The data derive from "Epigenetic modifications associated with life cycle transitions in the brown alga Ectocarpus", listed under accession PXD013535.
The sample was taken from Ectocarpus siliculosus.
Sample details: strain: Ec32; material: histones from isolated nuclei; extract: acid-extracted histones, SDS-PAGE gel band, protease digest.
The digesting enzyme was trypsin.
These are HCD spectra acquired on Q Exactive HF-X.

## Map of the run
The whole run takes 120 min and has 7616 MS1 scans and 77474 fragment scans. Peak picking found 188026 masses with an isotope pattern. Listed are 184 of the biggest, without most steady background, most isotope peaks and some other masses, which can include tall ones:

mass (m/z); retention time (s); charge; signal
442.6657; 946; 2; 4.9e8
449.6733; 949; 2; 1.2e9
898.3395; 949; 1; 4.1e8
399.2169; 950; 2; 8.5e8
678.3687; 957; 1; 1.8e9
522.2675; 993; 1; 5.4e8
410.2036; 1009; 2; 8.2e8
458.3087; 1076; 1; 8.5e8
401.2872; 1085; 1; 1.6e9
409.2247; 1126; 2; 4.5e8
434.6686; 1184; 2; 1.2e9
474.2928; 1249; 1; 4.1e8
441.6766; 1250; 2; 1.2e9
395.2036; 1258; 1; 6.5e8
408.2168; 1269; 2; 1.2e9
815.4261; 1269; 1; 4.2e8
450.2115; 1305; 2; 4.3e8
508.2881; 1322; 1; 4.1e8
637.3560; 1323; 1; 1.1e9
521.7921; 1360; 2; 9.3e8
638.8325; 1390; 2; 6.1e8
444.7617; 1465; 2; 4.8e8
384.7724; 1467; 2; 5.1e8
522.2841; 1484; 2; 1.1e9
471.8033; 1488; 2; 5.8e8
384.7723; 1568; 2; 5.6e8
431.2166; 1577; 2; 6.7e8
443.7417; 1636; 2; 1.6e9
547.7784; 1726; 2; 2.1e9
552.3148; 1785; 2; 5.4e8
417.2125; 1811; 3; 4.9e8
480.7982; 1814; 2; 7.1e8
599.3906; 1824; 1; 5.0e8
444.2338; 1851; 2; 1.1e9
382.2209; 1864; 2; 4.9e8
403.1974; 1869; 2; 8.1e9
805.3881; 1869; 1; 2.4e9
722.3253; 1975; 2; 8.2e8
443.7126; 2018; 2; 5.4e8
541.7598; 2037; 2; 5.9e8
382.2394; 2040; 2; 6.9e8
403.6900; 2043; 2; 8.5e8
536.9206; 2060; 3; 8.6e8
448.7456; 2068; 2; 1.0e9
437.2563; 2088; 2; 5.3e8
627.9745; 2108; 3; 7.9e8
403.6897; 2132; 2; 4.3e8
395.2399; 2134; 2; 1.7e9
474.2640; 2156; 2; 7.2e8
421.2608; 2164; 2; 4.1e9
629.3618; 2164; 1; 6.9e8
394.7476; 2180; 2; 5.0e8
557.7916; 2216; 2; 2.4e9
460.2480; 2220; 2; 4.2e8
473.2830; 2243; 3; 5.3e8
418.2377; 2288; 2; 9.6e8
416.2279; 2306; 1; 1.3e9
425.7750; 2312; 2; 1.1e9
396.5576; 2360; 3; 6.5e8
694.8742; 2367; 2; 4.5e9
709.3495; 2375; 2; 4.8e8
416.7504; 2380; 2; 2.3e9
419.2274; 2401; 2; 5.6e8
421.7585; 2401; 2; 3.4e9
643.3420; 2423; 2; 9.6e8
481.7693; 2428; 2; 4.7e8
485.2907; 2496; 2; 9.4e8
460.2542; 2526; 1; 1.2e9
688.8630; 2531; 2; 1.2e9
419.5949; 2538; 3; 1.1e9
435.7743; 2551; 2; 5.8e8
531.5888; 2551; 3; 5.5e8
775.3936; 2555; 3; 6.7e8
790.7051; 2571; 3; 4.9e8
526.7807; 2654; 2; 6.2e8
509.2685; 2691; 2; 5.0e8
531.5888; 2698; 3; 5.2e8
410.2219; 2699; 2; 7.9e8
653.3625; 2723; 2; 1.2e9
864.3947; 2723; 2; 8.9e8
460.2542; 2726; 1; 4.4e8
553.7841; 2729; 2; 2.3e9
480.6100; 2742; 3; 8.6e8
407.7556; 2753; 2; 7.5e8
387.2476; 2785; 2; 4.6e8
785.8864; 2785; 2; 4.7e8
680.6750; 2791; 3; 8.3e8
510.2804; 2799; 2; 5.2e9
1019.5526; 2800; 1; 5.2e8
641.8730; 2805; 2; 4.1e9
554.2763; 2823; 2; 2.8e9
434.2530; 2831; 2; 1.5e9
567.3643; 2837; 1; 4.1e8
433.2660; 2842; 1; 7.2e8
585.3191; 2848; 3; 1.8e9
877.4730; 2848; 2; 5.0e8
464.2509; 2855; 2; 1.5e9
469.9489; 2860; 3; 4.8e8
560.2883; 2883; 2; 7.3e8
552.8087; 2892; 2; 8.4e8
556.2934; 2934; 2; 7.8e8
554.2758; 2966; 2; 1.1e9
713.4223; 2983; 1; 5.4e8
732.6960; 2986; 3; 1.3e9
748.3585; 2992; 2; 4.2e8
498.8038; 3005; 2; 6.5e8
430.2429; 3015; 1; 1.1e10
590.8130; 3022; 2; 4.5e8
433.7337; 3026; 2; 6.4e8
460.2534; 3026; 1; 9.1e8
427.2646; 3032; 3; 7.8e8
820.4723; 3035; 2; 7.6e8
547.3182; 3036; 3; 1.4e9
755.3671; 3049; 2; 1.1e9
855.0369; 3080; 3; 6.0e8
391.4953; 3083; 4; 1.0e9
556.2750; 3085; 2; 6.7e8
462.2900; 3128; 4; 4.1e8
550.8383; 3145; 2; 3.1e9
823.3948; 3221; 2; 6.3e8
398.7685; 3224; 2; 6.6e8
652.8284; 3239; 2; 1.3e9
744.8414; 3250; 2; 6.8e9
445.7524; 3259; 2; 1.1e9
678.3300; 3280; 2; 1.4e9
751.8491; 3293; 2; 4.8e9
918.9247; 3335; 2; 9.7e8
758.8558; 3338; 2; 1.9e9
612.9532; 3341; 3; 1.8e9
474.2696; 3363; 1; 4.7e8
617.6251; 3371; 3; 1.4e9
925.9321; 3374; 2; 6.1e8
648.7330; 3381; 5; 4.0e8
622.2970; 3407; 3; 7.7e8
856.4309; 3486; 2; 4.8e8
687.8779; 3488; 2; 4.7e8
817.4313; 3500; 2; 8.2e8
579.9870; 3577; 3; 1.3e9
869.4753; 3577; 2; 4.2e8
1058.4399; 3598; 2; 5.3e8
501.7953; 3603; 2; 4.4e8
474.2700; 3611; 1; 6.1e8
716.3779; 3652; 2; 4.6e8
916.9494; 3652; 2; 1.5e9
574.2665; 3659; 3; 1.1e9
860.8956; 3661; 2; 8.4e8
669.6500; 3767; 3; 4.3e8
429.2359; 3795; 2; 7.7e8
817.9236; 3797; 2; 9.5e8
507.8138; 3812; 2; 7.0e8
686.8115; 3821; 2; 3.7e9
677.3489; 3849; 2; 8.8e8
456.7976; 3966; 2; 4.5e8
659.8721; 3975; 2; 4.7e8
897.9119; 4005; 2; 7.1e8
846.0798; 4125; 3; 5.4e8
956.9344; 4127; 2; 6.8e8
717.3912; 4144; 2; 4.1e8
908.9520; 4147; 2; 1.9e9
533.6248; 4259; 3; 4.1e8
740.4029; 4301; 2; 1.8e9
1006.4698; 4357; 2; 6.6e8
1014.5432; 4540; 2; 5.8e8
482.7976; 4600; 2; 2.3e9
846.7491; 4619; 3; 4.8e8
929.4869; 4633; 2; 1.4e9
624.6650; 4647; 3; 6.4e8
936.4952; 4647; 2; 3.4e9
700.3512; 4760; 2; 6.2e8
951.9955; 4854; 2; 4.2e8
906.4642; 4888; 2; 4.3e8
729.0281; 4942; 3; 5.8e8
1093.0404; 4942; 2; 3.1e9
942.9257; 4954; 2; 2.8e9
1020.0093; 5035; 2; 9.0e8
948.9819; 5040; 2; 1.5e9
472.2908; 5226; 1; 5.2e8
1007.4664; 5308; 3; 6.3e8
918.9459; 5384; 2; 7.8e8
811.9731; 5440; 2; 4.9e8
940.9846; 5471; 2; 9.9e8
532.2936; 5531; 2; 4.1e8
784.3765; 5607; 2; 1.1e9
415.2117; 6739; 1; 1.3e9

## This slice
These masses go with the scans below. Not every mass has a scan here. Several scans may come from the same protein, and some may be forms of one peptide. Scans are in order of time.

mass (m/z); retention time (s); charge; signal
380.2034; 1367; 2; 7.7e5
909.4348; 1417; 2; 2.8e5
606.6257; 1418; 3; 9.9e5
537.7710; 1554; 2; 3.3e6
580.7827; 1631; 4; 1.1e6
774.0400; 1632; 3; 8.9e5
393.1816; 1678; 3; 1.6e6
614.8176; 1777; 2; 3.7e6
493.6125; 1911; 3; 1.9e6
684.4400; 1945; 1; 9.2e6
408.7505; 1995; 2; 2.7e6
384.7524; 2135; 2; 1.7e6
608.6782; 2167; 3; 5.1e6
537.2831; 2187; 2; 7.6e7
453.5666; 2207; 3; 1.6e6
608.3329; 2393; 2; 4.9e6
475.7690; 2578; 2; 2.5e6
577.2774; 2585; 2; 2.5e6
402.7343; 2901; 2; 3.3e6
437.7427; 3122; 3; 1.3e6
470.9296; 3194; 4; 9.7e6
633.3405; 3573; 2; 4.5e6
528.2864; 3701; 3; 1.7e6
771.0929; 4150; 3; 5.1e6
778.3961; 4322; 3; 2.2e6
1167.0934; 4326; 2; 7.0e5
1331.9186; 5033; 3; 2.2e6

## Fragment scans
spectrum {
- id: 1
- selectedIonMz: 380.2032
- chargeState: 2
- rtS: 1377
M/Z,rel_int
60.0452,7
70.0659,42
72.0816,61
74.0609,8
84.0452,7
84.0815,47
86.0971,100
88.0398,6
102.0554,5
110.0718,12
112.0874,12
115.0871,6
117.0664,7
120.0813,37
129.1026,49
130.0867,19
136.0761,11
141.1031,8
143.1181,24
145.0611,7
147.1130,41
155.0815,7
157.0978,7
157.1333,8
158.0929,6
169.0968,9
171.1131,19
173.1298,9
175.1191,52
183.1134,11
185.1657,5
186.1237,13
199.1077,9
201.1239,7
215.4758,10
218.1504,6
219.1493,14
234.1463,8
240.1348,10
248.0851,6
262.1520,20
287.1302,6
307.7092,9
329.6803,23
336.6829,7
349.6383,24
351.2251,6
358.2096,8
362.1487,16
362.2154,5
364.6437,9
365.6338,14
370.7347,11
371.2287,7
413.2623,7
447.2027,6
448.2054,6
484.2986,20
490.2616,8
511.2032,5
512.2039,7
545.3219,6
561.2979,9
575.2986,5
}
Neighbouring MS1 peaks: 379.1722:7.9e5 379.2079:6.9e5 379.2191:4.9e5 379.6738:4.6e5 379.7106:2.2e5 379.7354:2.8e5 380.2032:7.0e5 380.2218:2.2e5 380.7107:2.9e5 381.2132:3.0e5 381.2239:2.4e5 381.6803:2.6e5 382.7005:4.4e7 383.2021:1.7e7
Sequences that fit: {"TPGELSR": "30%", "TPAIDSR": "30%"}
Another sequence also explains some of the peaks.
Fragment assignments for the first candidate: 175.1191 y(1), 262.1520 y(2), 561.2979 y(5), 329.6803 y(6)^2, 199.1077 b(2), 158.0929 y(1)-17, 358.2096 y(3)-17, 74.0609 a(1), 171.1131 a(2), 60.0452 immonium S, 70.0659 immonium P, 84.0452 immonium E-18, 86.0971 immonium L/I, 102.0554 immonium E, 112.0874 immonium R-17

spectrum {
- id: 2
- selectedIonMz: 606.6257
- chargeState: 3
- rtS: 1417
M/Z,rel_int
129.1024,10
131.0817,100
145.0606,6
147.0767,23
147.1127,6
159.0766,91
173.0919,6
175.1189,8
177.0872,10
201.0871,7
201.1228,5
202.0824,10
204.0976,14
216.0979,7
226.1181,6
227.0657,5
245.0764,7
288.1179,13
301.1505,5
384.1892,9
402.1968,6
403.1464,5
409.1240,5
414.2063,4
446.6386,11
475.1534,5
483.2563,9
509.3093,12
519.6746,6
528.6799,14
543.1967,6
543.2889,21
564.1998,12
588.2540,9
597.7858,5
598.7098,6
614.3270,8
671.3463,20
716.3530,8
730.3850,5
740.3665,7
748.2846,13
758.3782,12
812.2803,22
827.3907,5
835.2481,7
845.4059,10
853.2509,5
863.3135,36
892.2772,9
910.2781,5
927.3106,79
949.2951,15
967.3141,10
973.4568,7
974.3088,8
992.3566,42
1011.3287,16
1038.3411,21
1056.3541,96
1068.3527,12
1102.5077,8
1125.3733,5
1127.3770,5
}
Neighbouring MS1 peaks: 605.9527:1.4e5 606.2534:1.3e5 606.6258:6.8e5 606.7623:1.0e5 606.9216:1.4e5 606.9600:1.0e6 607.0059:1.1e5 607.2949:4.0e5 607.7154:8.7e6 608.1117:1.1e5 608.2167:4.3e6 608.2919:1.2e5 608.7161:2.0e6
Sequences that fit: {"RASIDAGSSQEKPQEGSA": "99%"}
Protein: Methylene tetrahydrofolate dehydrogenase (Esi_0305_0037, D7FWG9)
Fragment assignments: 177.0872 y(2), 588.2540 y(6), 716.3530 y(7), 543.2889 b(5), 614.3270 b(6), 671.3463 b(7), 758.3782 b(8), 845.4059 b(9), 973.4568 b(10), 1102.5077 b(11), 159.0766 y(2)-18, 216.0979 y(3)-18, 740.3665 b(8)-18, 827.3907 b(9)-18, 414.2063 b(9)-18^2, 730.3850 a(8), 483.2563 int. QEKP

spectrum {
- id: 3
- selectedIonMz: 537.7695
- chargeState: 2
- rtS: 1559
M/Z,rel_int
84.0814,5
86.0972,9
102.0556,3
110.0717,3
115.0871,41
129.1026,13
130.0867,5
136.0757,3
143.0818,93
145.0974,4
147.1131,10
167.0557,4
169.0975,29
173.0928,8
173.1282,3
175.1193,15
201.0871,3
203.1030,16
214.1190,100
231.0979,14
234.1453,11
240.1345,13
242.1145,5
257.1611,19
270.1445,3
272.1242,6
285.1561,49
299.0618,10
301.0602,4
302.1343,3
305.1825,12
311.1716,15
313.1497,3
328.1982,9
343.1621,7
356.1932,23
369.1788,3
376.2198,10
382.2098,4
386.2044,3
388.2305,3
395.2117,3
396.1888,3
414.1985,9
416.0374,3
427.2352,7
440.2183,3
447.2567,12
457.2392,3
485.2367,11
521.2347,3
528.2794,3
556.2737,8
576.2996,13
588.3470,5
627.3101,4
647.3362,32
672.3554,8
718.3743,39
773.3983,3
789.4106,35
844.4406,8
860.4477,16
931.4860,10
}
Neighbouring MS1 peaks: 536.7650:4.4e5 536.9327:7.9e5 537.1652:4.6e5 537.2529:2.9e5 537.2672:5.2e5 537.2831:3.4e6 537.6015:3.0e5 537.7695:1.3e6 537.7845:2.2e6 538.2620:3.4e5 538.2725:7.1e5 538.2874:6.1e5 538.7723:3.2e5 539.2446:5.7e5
Sequences that fit: {"TEATPEEAVK": "90%"}
Protein: Methylene tetrahydrofolate dehydrogenase (Esi_0305_0037, D7FWG9)
Fragment assignments: 147.1131 y(1), 672.3554 y(6), 773.3983 y(7), 844.4406 y(8), 231.0979 b(2), 302.1343 b(3), 129.1026 y(1)-18, 130.0867 y(1)-17, 203.1030 a(2), 84.0814 immonium K-17, 102.0556 immonium E
Probably co-isolated: AAAAAAAEAAASK, charge 2, m/z 537.28; its peaks: 143.0818 b(2), 214.1190 b(3), 234.1453 y(2), 285.1561 b(4), 305.1825 y(3), 356.1932 b(5), 376.2198 y(4), 447.2567 y(5), 576.2996 y(6), 627.3101 b(8), 647.3362 y(7), 718.3743 y(8), 789.4106 y(9), 860.4477 y(10), 931.4860 y(11)

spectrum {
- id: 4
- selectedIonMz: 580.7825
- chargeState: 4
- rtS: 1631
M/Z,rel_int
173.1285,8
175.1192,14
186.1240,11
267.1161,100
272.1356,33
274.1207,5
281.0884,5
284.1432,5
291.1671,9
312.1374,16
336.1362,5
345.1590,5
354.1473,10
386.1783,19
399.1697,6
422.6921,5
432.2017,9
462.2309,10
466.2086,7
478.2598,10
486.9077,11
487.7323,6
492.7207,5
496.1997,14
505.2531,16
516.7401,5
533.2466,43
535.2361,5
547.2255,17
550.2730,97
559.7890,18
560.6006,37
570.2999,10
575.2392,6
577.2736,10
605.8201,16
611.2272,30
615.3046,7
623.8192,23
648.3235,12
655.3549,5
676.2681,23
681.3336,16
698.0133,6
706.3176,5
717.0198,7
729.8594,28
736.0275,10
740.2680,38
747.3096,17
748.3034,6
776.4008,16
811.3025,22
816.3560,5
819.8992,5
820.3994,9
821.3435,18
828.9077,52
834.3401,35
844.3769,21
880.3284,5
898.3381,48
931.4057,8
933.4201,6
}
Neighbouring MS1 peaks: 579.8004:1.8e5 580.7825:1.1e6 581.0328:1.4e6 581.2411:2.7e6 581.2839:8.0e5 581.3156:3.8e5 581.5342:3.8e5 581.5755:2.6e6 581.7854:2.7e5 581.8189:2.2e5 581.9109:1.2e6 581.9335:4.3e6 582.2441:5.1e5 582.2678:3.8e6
Sequences that fit: {"GGGGSGYKPTPDQYQSQPRPSR": "90%"}
Protein: Ankyrin repeat protein (Esi_0105_0006, D7FH38)
Fragment assignments: 175.1192 y(1), 478.2598 y(8)^2, 559.7890 y(9)^2, 623.8192 y(10)^2, 681.3336 y(11)^2, 729.8594 y(12)^2, 486.9077 y(12)^3, 828.9077 y(14)^2, 698.0133 y(18)^3, 717.0198 y(19)^3, 736.0275 y(20)^3, 615.3046 y(10)-17^2, 819.8992 y(14)-18^2, 820.3994 y(14)-17^2

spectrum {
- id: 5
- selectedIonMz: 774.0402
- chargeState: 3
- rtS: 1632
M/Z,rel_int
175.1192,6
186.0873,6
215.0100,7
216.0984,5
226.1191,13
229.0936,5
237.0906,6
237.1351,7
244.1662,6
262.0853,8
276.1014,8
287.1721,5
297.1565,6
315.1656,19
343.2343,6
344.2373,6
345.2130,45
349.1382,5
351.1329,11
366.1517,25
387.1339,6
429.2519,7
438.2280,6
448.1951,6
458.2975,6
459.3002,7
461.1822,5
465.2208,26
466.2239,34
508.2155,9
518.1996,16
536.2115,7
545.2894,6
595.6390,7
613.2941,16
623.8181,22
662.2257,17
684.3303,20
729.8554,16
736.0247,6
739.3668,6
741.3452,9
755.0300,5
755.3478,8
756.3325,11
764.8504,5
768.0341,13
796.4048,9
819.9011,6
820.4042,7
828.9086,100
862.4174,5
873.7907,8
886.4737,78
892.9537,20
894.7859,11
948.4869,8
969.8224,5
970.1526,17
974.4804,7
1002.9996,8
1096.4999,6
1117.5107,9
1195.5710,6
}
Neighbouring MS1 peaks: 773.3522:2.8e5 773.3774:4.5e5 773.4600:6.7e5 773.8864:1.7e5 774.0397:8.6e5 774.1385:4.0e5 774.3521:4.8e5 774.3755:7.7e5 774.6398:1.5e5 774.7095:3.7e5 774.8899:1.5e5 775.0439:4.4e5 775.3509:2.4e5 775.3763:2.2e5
The same neutral mass as scan 4, at another charge and at about the same time. Shared peaks include that scan's y(1), y(10)^2, y(12)^2, y(14)^2 and y(20)^3.
Sequences that fit: {"GGGGSGYKPTPDQYQSQPRPSR": "90%"}
Protein: Ankyrin repeat protein (Esi_0105_0006, D7FH38)
Fragment assignments: 175.1192 y(1), 623.8181 y(10)^2, 729.8554 y(12)^2, 828.9086 y(14)^2, 892.9537 y(15)^2, 974.4804 y(16)^2, 1002.9996 y(17)^2, 736.0247 y(20)^3, 755.0300 y(21)^3, 229.0936 b(4), 536.2115 b(7), 819.9011 y(14)-18^2, 820.4042 y(14)-17^2, 518.1996 b(7)-18, 508.2155 a(7), 768.0341 p-18^3

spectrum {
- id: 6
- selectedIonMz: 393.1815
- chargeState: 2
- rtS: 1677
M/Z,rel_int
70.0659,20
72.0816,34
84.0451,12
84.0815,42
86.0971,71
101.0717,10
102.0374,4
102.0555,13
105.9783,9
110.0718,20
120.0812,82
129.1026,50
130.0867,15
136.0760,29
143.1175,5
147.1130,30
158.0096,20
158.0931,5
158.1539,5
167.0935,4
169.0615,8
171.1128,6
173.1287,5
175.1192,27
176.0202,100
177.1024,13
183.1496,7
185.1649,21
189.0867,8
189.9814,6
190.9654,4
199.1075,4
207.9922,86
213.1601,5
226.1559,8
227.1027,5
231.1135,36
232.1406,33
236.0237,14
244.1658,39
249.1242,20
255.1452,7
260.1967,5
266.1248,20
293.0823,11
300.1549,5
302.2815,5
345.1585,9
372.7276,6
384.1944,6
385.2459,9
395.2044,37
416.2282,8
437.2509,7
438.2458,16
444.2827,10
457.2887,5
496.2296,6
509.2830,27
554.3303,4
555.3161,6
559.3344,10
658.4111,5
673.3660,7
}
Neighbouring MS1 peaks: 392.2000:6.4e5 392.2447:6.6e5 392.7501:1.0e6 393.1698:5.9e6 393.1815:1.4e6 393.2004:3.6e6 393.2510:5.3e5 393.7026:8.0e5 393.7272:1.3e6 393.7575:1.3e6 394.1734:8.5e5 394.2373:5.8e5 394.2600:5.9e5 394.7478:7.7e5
Sequences that fit: {"EGGFYGR": "70%"}
Protein: Amine oxidase domain-containing protein (Esi_0175_0031, D7FN60), if the peptide is right
Fragment assignments: 175.1192 y(1), 232.1406 y(2), 395.2044 y(3), 300.1549 y(5)^2, 158.0931 y(1)-17, 169.0615 b(2)-18, 102.0555 a(1), 84.0451 immonium E-18, 120.0812 immonium F, 136.0760 immonium Y

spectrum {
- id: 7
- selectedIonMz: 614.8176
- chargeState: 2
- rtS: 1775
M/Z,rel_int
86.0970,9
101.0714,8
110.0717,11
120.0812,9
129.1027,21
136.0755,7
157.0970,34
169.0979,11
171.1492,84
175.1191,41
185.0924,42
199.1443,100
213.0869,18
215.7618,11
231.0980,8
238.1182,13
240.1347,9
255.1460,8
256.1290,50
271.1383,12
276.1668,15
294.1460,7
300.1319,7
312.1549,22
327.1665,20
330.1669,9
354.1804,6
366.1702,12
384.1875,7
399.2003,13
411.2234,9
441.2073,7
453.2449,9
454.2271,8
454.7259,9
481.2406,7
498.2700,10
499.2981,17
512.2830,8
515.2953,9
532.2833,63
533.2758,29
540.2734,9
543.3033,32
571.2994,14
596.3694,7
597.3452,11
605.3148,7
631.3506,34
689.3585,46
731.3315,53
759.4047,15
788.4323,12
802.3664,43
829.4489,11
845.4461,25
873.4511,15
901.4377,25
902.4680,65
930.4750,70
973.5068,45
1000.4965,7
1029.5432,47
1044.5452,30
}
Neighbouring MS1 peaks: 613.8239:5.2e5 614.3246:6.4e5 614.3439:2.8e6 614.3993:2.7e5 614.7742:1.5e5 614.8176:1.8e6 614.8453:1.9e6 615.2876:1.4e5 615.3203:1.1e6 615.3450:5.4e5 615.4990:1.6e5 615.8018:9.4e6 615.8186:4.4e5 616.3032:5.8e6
Sequences that fit: {"SPAAGGVGVAGETR": "99%"}
Protein: Ankyrin repeat protein (Esi_0105_0006, D7FH38)
Fragment assignments: 175.1191 y(1), 276.1668 y(2), 689.3585 y(7), 788.4323 y(8), 845.4461 y(9), 902.4680 y(10), 973.5068 y(11), 1044.5452 y(12), 571.2994 y(13)^2, 185.0924 b(2), 256.1290 b(3), 327.1665 b(4), 384.1875 b(5), 441.2073 b(6), 540.2734 b(7), 238.1182 b(3)-18, 157.0970 a(2), 512.2830 a(7), 240.1347 int. PAA, 271.1383 int. GGVG, 354.1804 int. PAAGG, 453.2449 int. PAAGGV
Probably co-isolated: VVVGNQVGTAQR, charge 2, m/z 614.34; its peaks: 199.1443 b(2), 532.2833 y(5), 631.3506 y(6), 873.4511 y(8), 930.4750 y(9), 1029.5432 y(10)

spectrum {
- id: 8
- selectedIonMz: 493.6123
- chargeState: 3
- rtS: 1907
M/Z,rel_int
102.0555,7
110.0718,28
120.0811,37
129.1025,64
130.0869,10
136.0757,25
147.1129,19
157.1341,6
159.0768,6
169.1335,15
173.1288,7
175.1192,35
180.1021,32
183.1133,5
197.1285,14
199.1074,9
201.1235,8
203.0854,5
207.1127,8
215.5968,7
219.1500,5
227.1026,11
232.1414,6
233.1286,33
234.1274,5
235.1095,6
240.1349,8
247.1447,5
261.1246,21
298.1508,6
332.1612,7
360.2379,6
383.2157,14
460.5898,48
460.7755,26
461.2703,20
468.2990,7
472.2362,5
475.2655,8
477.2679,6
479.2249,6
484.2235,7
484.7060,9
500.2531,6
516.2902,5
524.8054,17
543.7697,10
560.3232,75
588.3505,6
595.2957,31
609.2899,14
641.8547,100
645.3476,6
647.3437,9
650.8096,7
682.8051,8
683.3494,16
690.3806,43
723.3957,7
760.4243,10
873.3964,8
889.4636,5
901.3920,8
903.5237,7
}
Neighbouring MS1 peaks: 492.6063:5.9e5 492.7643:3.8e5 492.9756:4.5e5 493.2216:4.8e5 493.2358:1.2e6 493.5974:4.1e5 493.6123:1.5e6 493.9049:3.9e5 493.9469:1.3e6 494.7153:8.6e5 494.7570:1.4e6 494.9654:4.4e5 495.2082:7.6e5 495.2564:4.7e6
Sequences that fit: {"VPYAQPAQRPPVR": "99%"}
Protein: Amine oxidase domain-containing protein (Esi_0175_0031, D7FN60)
Fragment assignments: 175.1192 y(1), 460.7755 y(8)^2, 524.8054 y(9)^2, 560.3232 y(10)^2, 641.8547 y(11)^2, 690.3806 y(12)^2, 460.5898 y(12)^3, 197.1285 b(2), 903.5237 y(8)-17, 516.2902 y(9)-17^2, 169.1335 a(2), 332.1612 int. PYA, 136.0757 immonium Y

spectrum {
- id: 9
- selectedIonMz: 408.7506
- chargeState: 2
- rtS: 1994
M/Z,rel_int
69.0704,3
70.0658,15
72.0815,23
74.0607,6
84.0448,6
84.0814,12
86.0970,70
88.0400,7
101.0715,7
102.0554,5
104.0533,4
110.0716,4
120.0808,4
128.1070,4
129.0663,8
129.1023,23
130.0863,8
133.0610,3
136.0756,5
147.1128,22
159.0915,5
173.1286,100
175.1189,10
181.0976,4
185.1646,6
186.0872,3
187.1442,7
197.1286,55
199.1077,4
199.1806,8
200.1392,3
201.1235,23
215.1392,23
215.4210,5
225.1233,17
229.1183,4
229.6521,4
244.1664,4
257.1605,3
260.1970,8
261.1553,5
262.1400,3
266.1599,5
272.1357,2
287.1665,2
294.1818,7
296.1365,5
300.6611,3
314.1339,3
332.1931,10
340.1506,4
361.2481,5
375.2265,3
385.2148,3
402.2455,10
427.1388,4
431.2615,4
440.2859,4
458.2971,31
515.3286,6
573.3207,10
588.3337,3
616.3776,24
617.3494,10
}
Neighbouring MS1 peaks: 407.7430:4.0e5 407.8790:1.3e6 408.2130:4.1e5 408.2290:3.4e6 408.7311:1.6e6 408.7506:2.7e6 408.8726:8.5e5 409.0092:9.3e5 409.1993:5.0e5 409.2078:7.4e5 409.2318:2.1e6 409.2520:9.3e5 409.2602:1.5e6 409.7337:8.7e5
Sequences that fit: {"TVTIINR": "45%"}
Protein: Methylene tetrahydrofolate dehydrogenase (Esi_0305_0037, D7FWG9), if the peptide is right
Fragment assignments: 175.1189 y(1), 402.2455 y(3), 515.3286 y(4), 616.3776 y(5), 201.1235 b(2), 272.1357 y(2)-17, 74.0607 a(1), 173.1286 a(2), 72.0815 immonium V, 86.0970 immonium L/I

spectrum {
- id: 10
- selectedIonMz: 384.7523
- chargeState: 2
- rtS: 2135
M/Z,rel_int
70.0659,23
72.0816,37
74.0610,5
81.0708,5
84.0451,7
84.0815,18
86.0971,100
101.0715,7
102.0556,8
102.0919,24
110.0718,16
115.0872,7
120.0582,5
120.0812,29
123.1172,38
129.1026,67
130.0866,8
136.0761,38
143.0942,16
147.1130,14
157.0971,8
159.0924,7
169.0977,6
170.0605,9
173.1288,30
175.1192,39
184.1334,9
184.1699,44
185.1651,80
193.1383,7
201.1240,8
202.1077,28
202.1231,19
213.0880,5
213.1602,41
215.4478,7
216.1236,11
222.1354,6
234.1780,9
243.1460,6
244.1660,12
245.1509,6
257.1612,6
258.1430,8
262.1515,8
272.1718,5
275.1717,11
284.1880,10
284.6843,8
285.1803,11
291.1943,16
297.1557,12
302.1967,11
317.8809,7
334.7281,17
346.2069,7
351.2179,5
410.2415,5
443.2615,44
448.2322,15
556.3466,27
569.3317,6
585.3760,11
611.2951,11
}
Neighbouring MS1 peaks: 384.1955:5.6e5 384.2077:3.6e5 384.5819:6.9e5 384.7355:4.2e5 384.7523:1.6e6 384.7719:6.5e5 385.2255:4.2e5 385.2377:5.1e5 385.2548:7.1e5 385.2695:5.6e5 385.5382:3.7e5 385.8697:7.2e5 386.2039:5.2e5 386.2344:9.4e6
Sequences that fit: {"LVLPAQK": "99%"}
Protein: Egl nine homolog 1 (Partial) (Esi_0046_0008, D7G1S8)
Fragment assignments: 147.1130 y(1), 275.1717 y(2), 346.2069 y(3), 443.2615 y(4), 222.1354 y(4)^2, 556.3466 y(5), 213.1602 b(2), 129.1026 y(1)-18, 130.0866 y(1)-17, 257.1612 y(2)-18, 258.1430 y(2)-17, 185.1651 a(2), 297.1557 int. PAQ, 410.2415 int. LPAQ, 70.0659 immonium P, 72.0816 immonium V, 84.0451 immonium Q-17, 84.0815 immonium K-17, 86.0971 immonium L/I, 101.0715 immonium Q

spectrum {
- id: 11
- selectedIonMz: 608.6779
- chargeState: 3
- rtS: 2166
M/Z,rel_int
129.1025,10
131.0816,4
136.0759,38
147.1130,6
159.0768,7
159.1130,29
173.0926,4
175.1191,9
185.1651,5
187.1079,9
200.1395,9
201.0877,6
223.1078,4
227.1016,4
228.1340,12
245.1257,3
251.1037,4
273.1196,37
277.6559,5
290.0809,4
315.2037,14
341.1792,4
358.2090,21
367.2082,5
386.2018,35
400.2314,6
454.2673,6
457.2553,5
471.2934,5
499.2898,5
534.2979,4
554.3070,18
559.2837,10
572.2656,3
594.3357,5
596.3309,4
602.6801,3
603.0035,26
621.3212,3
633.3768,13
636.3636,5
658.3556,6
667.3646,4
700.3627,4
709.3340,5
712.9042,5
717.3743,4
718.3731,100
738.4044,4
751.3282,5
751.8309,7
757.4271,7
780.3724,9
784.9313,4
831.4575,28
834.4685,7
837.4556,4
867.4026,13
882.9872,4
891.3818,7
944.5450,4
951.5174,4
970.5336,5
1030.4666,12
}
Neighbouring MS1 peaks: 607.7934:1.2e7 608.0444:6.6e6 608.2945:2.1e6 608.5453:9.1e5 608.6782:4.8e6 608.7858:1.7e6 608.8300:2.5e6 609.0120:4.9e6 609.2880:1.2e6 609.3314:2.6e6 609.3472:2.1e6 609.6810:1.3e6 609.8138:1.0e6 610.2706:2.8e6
Sequences that fit: {"RVSTDVVVGGVAAGRPAGR": "99%"}
Protein: Ankyrin repeat protein (Esi_0105_0006, D7FH38)
Fragment assignments: 175.1191 y(1), 400.2314 y(4), 633.3768 y(14)^2, 784.9313 y(17)^2, 834.4685 y(18)^2, 559.2837 b(5), 658.3556 b(6), 757.4271 b(7), 457.2553 b(9)^2, 970.5336 b(10), 712.9042 b(15)^2, 596.3309 y(6)-17, 667.3646 y(7)-17, 738.4044 y(8)-17, 951.5174 y(11)-17, 602.6801 p-18^3, 603.0035 p-17^3

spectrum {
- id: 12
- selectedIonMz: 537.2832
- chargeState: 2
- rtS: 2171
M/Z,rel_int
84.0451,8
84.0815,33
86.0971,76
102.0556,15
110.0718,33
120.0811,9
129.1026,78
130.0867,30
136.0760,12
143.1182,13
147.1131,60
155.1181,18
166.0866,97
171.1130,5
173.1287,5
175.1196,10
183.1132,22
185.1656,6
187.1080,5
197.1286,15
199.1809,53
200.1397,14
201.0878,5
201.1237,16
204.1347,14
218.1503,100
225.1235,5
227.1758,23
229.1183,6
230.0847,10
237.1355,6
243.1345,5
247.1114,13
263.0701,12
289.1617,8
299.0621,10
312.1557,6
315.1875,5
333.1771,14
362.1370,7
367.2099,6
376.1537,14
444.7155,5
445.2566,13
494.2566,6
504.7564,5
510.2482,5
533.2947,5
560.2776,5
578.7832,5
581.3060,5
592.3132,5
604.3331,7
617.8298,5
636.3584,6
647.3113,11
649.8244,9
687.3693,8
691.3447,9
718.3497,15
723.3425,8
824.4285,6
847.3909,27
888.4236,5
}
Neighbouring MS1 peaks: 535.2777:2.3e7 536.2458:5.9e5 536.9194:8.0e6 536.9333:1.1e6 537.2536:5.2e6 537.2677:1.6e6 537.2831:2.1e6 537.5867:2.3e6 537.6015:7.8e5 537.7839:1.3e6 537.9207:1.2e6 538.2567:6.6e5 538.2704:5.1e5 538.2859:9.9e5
Sequences that fit: {"LLEASDGVGGR": "99%"}
Protein: Amine oxidase domain-containing protein (Esi_0175_0031, D7FN60)
Fragment assignments: 175.1196 y(1), 289.1617 y(3), 445.2566 y(5), 560.2776 y(6), 647.3113 y(7), 718.3497 y(8), 847.3909 y(9), 227.1758 b(2), 199.1809 a(2), 84.0451 immonium E-18, 86.0971 immonium L/I, 102.0556 immonium E

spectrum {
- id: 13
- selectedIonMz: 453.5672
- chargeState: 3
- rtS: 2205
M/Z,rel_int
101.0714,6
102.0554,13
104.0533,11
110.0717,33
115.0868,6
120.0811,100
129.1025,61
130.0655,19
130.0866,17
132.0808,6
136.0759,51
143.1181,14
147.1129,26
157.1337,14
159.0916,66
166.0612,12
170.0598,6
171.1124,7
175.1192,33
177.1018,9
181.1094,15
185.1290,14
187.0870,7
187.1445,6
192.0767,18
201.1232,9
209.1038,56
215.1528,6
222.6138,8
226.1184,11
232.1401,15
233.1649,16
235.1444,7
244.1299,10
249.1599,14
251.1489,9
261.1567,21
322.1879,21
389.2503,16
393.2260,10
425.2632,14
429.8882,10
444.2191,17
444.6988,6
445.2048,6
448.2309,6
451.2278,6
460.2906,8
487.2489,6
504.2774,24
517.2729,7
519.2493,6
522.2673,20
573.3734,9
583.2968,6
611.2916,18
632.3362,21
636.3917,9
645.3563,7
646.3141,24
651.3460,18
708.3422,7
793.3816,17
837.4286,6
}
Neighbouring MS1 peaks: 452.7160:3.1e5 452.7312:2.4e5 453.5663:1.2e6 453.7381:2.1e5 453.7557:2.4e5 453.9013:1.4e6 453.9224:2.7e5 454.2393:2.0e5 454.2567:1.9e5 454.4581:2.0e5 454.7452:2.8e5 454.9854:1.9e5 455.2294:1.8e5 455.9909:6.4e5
Sequences that fit: {"AHLAEWFDKNK": "99%"}
Protein: Amine oxidase domain-containing protein (Esi_0175_0031, D7FN60)
Fragment assignments: 147.1129 y(1), 261.1567 y(2), 389.2503 y(3), 504.2774 y(4), 651.3460 y(5), 837.4286 y(6), 429.8882 y(10)^3, 209.1038 b(2), 322.1879 b(3), 393.2260 b(4), 522.2673 b(5), 708.3422 b(6), 129.1025 y(1)-18, 130.0866 y(1)-17, 244.1299 y(2)-17, 487.2489 y(4)-17, 181.1094 a(2), 157.1337 int. LA-28, 185.1290 int. LA, 251.1489 int. HL, 451.2278 int. HLAE, 102.0554 immonium E, 110.0717 immonium H, 120.0811 immonium F, 159.0916 immonium W

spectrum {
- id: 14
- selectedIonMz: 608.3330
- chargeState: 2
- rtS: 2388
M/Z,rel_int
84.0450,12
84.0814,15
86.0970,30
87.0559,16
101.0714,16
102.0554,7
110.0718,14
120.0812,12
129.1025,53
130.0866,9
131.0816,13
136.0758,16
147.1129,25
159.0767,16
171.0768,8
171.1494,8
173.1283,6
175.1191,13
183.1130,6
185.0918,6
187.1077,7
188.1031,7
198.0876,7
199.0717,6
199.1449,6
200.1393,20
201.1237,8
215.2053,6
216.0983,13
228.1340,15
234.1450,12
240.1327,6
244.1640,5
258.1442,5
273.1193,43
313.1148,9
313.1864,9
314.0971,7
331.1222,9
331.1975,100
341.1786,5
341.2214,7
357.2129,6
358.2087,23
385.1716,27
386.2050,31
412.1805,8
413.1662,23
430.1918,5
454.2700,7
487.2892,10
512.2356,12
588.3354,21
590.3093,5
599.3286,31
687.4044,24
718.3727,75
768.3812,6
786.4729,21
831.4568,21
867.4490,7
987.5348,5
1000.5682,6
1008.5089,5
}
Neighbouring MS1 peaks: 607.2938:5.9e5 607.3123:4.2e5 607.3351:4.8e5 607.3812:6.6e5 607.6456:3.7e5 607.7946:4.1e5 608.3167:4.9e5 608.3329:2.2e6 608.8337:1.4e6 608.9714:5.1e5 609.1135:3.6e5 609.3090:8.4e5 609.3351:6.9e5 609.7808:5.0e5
Sequences that fit: {"QSDVVVTGVPSK": "99%"}
Protein: Methylene tetrahydrofolate dehydrogenase (Esi_0305_0037, D7FWG9)
Fragment assignments: 147.1129 y(1), 234.1450 y(2), 331.1975 y(3), 487.2892 y(5), 588.3354 y(6), 687.4044 y(7), 786.4729 y(8), 1000.5682 y(10), 216.0983 b(2), 331.1222 b(3), 430.1918 b(4), 129.1025 y(1)-18, 130.0866 y(1)-17, 313.1864 y(3)-18, 198.0876 b(2)-18, 199.0717 b(2)-17, 313.1148 b(3)-18, 314.0971 b(3)-17, 412.1805 b(4)-18, 413.1662 b(4)-17, 512.2356 b(5)-17, 101.0714 a(1), 188.1031 a(2), 599.3286 p-18^2, 131.0816 int. TG-28, 159.0767 int. TG, 171.1494 int. VV-28, 173.1283 int. VT-28, 183.1130 int. VT-18, 185.0918 int. PS, 199.1449 int. VV, 201.1237 int. VT, 240.1327 int. VTG-18, 258.1442 int. VTG, 357.2129 int. VVTG, 84.0450 immonium Q-17, 84.0814 immonium K-17

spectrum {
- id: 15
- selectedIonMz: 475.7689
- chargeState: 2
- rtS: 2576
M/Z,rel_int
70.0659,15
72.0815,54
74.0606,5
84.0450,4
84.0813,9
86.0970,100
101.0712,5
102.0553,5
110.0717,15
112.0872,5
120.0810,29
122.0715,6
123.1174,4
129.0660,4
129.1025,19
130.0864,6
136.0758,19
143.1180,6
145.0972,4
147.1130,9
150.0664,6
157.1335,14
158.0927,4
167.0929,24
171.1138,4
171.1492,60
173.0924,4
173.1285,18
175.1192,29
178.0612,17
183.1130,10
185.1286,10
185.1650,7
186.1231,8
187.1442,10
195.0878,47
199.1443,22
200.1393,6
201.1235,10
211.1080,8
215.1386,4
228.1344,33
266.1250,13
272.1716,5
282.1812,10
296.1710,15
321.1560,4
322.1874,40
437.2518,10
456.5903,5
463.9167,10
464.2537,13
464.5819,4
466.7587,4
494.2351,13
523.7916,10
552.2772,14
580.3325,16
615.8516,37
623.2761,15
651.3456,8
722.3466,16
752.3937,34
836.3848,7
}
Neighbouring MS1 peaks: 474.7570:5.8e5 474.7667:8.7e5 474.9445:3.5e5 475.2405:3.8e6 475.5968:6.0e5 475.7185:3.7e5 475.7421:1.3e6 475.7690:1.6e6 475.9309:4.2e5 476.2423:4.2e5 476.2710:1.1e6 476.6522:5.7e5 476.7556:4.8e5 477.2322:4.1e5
Sequences that fit: {"VVTVDVYR": "99%"}
Protein: WD repeat protein (Partial) (Esi_0408_0005, D8LMN8)
Fragment assignments: 175.1192 y(1), 437.2518 y(3), 552.2772 y(4), 651.3456 y(5), 752.3937 y(6), 199.1443 b(2), 158.0927 y(1)-17, 321.1560 y(2)-17, 282.1812 b(3)-18, 171.1492 a(2), 466.7587 p-18^2, 72.0815 immonium V, 74.0606 immonium T, 112.0872 immonium R-17, 136.0758 immonium Y

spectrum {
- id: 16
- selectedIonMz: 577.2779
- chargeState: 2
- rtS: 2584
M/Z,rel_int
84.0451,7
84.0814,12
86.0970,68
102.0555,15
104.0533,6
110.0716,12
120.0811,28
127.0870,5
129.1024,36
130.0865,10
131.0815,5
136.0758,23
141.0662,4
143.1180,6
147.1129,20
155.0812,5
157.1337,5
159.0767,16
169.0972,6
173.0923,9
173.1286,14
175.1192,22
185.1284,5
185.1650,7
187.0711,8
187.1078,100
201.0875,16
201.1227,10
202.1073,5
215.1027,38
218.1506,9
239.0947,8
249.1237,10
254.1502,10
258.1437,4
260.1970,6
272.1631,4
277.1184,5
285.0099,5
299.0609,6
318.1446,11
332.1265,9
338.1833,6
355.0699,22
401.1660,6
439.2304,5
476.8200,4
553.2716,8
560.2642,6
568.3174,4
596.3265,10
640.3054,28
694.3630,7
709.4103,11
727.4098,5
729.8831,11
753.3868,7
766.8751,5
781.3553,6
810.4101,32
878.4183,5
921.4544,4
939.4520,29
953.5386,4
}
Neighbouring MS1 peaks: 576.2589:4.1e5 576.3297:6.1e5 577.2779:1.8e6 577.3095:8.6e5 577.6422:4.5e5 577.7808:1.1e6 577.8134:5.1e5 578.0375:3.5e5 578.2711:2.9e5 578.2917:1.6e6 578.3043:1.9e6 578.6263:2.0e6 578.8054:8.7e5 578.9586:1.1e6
Sequences that fit: {"DVEGLSNTYR": "99%"}
Protein: Methylene tetrahydrofolate dehydrogenase (Esi_0305_0037, D7FWG9)
Fragment assignments: 175.1192 y(1), 338.1833 y(2), 439.2304 y(3), 553.2716 y(4), 640.3054 y(5), 753.3868 y(6), 810.4101 y(7), 939.4520 y(8), 215.1027 b(2), 401.1660 b(4), 187.1078 a(2), 159.0767 int. EG-28, 173.1286 int. LS-28, 187.0711 int. EG, 201.1227 int. LS, 258.1437 int. GLS, 84.0451 immonium E-18, 86.0970 immonium L/I, 102.0555 immonium E, 136.0758 immonium Y

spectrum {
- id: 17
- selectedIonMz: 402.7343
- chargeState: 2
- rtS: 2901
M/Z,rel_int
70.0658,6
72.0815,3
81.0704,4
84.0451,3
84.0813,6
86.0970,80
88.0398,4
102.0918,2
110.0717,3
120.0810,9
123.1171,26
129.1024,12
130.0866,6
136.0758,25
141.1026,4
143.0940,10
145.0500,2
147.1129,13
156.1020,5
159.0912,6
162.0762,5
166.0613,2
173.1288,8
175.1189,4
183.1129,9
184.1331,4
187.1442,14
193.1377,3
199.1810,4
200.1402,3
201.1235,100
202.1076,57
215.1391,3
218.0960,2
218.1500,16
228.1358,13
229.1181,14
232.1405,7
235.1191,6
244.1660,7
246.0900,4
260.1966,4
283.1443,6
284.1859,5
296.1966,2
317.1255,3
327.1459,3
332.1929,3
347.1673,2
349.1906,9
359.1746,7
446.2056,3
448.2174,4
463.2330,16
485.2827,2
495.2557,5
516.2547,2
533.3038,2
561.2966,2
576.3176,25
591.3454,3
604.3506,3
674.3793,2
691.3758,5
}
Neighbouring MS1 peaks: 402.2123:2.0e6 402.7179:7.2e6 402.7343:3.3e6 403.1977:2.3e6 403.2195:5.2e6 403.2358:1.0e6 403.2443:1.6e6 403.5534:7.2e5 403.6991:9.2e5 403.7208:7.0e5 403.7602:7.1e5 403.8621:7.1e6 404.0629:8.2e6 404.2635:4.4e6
Sequences that fit: {"LSASWLK": "75%"}
Protein: Methylene tetrahydrofolate dehydrogenase (Esi_0305_0037, D7FWG9), if the peptide is right
Fragment assignments: 147.1129 y(1), 260.1966 y(2), 533.3038 y(4), 604.3506 y(5), 691.3758 y(6), 201.1235 b(2), 129.1024 y(1)-18, 130.0866 y(1)-17, 183.1129 b(2)-18, 173.1288 a(2), 244.1660 a(3), 84.0813 immonium K-17, 86.0970 immonium L/I, 159.0912 immonium W
Probably co-isolated: EGLPHLITDGR, charge 3, m/z 403.22; its peaks: 175.1189 y(1), 232.1405 y(2), 347.1673 y(3), 448.2174 y(4), 561.2966 y(5), 674.3793 y(6)

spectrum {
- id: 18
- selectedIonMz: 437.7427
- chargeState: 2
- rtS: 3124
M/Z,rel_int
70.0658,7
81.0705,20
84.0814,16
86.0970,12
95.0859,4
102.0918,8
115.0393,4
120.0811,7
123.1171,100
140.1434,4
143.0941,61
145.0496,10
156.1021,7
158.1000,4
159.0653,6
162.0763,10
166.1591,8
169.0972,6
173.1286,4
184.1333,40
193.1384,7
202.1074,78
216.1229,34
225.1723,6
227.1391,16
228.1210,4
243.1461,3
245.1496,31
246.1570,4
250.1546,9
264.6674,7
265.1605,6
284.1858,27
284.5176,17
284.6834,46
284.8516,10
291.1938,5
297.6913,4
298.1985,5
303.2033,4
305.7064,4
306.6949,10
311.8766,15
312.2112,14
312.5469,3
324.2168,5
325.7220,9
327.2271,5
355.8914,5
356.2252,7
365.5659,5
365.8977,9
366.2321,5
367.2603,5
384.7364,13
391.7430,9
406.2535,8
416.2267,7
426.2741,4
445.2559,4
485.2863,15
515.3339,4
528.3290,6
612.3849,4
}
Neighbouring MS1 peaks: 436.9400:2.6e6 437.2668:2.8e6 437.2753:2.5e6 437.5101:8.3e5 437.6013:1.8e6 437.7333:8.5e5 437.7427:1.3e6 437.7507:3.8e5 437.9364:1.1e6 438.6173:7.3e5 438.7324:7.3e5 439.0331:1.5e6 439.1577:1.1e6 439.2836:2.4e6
Sequences that fit: not identified

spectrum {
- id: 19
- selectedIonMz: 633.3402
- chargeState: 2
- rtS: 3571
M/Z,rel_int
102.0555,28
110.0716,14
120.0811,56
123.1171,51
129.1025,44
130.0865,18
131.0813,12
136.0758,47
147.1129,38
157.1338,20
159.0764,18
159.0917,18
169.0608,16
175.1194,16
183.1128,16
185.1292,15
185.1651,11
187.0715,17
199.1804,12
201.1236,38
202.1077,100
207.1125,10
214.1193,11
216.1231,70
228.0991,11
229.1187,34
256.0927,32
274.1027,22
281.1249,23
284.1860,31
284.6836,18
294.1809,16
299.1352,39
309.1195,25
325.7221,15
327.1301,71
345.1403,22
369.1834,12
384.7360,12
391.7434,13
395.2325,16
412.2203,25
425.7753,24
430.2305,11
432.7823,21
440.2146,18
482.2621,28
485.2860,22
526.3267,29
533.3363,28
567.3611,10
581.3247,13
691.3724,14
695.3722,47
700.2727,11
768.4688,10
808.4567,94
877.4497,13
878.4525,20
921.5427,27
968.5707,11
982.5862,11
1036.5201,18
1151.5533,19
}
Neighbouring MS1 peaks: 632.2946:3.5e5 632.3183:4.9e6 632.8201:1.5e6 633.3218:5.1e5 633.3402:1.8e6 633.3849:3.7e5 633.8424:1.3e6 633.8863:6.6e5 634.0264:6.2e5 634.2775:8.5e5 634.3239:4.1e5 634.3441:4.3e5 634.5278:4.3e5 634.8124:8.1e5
Sequences that fit: {"EGSAIINVSTFK": "99%"}
Protein: Methylene tetrahydrofolate dehydrogenase (Esi_0305_0037, D7FWG9)
Fragment assignments: 147.1129 y(1), 294.1809 y(2), 395.2325 y(3), 482.2621 y(4), 581.3247 y(5), 695.3722 y(6), 808.4567 y(7), 921.5427 y(8), 187.0715 b(2), 274.1027 b(3), 345.1403 b(4), 129.1025 y(1)-18, 130.0865 y(1)-17, 169.0608 b(2)-18, 256.0927 b(3)-18, 327.1301 b(4)-18, 440.2146 b(5)-18, 102.0555 a(1), 159.0764 a(2), 120.0811 immonium F

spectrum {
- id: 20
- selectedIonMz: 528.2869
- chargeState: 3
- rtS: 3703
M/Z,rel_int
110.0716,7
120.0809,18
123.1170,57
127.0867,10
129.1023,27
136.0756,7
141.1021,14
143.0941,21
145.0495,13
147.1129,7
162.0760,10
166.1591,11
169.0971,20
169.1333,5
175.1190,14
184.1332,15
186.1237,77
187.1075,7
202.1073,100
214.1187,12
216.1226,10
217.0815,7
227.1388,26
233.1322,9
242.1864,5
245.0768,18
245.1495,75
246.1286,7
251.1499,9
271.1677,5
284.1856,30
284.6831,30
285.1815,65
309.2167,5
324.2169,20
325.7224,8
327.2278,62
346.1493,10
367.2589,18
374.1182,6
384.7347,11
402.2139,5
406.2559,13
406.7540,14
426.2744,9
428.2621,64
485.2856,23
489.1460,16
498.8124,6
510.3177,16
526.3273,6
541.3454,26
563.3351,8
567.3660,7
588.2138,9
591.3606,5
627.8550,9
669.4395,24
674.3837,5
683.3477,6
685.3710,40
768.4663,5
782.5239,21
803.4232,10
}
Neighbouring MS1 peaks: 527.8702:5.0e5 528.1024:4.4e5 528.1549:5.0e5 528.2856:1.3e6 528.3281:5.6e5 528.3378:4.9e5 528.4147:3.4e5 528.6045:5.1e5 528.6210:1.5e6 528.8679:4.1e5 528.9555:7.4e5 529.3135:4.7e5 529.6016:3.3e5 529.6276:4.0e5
Sequences that fit: {"NVDEEDVLKIPGVR": "99%"}
Protein: Methylene tetrahydrofolate dehydrogenase (Esi_0305_0037, D7FWG9)
Fragment assignments: 175.1190 y(1), 428.2621 y(4), 541.3454 y(5), 669.4395 y(6), 782.5239 y(7), 498.8124 y(9)^2, 563.3351 y(10)^2, 627.8550 y(11)^2, 685.3710 y(12)^2, 214.1187 b(2), 186.1237 a(2), 374.1182 int. DEE, 489.1460 int. DEED

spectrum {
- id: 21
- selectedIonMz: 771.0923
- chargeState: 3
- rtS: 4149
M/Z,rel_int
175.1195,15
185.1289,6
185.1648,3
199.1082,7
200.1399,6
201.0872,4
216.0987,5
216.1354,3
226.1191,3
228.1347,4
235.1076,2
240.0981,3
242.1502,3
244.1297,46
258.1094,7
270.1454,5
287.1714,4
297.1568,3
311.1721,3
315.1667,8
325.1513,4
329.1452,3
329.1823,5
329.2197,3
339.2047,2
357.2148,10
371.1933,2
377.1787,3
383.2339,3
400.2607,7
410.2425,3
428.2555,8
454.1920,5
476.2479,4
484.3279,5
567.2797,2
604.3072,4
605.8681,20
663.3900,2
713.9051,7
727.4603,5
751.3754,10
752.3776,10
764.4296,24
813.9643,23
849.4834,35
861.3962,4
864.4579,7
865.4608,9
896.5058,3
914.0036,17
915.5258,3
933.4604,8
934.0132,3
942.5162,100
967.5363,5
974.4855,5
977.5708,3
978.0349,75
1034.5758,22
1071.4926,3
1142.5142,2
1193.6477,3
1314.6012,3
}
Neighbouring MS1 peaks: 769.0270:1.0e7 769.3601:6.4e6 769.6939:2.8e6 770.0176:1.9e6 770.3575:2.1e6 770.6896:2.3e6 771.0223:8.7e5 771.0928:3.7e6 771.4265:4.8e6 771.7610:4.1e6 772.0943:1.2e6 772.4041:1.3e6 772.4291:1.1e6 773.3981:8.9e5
Sequences that fit: {"SGVLAGEAVTTDLIAGESRPIVR": "99%"}
Protein: Amine oxidase domain-containing protein (Esi_0175_0031, D7FN60)
Fragment assignments: 175.1195 y(1), 484.3279 y(4), 727.4603 y(6), 605.8681 y(11)^2, 713.9051 y(13)^2, 764.4296 y(14)^2, 813.9643 y(15)^2, 849.4834 y(16)^2, 914.0036 y(17)^2, 942.5162 y(18)^2, 978.0349 y(19)^2, 1034.5758 y(20)^2, 244.1297 b(3), 357.2148 b(4), 428.2555 b(5), 896.5058 y(8)-17, 967.5363 y(9)-17, 226.1191 b(3)-18, 339.2047 b(4)-18, 410.2425 b(5)-18, 216.1354 a(3), 329.2197 a(4), 185.1289 int. LA, 201.0872 int. EA, 242.1502 int. LAG, 329.1452 int. AGEA, 371.1933 int. LAGE
Probably co-isolated: EQNNENDNSASQLLFQVSDR, charge 3, m/z 770.02; its peaks: 258.1094 b(2), 377.1787 y(3), 476.2479 y(4), 604.3072 y(5), 751.3754 y(6), 864.4579 y(7)

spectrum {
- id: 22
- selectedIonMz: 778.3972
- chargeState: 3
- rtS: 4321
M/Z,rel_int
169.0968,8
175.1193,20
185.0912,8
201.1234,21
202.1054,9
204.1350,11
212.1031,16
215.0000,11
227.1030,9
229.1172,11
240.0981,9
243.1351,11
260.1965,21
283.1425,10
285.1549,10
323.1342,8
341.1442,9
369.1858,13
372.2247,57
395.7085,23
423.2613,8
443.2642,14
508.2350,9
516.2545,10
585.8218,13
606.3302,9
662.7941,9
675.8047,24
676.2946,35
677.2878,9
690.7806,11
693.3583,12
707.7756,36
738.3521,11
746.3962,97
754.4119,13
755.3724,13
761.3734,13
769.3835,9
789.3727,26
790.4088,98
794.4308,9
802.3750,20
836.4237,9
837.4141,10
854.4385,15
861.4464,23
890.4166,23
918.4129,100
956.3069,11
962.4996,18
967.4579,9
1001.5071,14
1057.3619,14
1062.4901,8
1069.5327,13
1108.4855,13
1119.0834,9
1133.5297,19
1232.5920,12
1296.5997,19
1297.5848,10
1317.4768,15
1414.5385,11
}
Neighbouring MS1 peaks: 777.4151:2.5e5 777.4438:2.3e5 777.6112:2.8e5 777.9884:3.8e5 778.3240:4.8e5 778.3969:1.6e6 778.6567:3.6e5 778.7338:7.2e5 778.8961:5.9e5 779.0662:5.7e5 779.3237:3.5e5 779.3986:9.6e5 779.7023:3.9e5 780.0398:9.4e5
Sequences that fit: {"SSGPVNNVVFLEQTAPSYAPAGK": "99%"}
Protein: Amine oxidase domain-containing protein (Esi_0175_0031, D7FN60)
Fragment assignments: 204.1350 y(2), 372.2247 y(4), 443.2642 y(5), 606.3302 y(6), 693.3583 y(7), 790.4088 y(8), 395.7085 y(8)^2, 861.4464 y(9), 962.4996 y(10), 755.3724 b(8), 854.4385 b(9), 1001.5071 b(10), 738.3521 b(8)-17, 836.4237 b(9)-18, 837.4141 b(9)-17

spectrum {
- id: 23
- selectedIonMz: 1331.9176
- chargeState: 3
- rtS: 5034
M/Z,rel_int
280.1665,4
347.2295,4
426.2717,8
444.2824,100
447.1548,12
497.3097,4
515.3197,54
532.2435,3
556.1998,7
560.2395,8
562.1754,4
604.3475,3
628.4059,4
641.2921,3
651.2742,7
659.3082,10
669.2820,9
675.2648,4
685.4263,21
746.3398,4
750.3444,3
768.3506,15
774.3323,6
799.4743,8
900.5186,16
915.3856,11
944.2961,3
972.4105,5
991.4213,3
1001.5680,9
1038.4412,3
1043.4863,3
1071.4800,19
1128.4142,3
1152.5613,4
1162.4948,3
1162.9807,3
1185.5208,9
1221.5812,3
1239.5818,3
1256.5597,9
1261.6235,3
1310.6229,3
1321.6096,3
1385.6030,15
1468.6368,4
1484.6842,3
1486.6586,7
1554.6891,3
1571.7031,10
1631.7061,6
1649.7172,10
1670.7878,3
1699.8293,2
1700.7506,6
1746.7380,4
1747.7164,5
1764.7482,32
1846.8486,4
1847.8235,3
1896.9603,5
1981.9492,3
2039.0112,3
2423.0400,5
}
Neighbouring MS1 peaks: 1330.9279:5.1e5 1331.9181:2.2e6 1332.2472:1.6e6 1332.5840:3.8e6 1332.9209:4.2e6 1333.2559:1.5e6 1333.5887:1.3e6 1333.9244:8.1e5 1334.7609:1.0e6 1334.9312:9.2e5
Sequences that fit: unassigned

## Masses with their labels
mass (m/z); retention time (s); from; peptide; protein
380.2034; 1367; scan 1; TPGELSR (only a guess); -
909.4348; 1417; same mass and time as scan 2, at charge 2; RASIDAGSSQEKPQEGSA; Methylene tetrahydrofolate dehydrogenase (D7FWG9)
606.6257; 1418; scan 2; RASIDAGSSQEKPQEGSA; Methylene tetrahydrofolate dehydrogenase (D7FWG9)
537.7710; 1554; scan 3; TEATPEEAVK; Methylene tetrahydrofolate dehydrogenase (D7FWG9)
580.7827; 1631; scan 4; GGGGSGYKPTPDQYQSQPRPSR; Ankyrin repeat protein (D7FH38)
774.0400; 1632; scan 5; GGGGSGYKPTPDQYQSQPRPSR; Ankyrin repeat protein (D7FH38)
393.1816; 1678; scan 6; EGGFYGR (uncertain); Amine oxidase domain-containing protein (D7FN60), if the peptide is right
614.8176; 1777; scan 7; SPAAGGVGVAGETR; Ankyrin repeat protein (D7FH38)
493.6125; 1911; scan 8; VPYAQPAQRPPVR; Amine oxidase domain-containing protein (D7FN60)
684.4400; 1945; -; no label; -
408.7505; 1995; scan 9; TVTIINR (only a guess); Methylene tetrahydrofolate dehydrogenase (D7FWG9), if the peptide is right
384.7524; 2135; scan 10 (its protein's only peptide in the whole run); LVLPAQK; Egl nine homolog 1 (Partial) (D7G1S8) (rests on one peptide)
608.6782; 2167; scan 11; RVSTDVVVGGVAAGRPAGR; Ankyrin repeat protein (D7FH38)
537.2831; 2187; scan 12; LLEASDGVGGR; Amine oxidase domain-containing protein (D7FN60)
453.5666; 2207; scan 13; AHLAEWFDKNK; Amine oxidase domain-containing protein (D7FN60)
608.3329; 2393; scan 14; QSDVVVTGVPSK; Methylene tetrahydrofolate dehydrogenase (D7FWG9)
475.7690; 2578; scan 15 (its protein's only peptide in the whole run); VVTVDVYR; WD repeat protein (Partial) (D8LMN8) (rests on one peptide)
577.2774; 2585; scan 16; DVEGLSNTYR; Methylene tetrahydrofolate dehydrogenase (D7FWG9)
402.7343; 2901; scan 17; LSASWLK (uncertain); Methylene tetrahydrofolate dehydrogenase (D7FWG9), if the peptide is right
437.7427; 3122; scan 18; no label; -
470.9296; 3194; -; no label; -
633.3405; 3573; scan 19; EGSAIINVSTFK; Methylene tetrahydrofolate dehydrogenase (D7FWG9)
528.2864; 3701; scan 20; NVDEEDVLKIPGVR; Methylene tetrahydrofolate dehydrogenase (D7FWG9)
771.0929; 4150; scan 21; SGVLAGEAVTTDLIAGESRPIVR; Amine oxidase domain-containing protein (D7FN60)
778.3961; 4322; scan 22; SSGPVNNVVFLEQTAPSYAPAGK; Amine oxidase domain-containing protein (D7FN60)
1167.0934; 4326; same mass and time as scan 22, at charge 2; SSGPVNNVVFLEQTAPSYAPAGK; Amine oxidase domain-containing protein (D7FN60)
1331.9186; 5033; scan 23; no label; -

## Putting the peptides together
- Scans 2, 3, 14, 16, 19 and 20: 6 peptides of Methylene tetrahydrofolate dehydrogenase (Esi_0305_0037, D7FWG9). These scans cover residues 129-138, 233-254, 265-290 and 326-343 of its 343 residues. Scans 9 and 17 may belong here too.
- Scans 4, 5, 7 and 11: 3 peptides of Ankyrin repeat protein (Esi_0105_0006, D7FH38). These scans cover residues 559-580 and 583-615 of its 857 residues.
- Scans 8, 12, 13, 21 and 22: 5 peptides of Amine oxidase domain-containing protein (Esi_0175_0031, D7FN60). These scans cover residues 116-126, 435-457, 481-491, 518-530 and 563-585 of its 598 residues. Scan 6 may belong here too.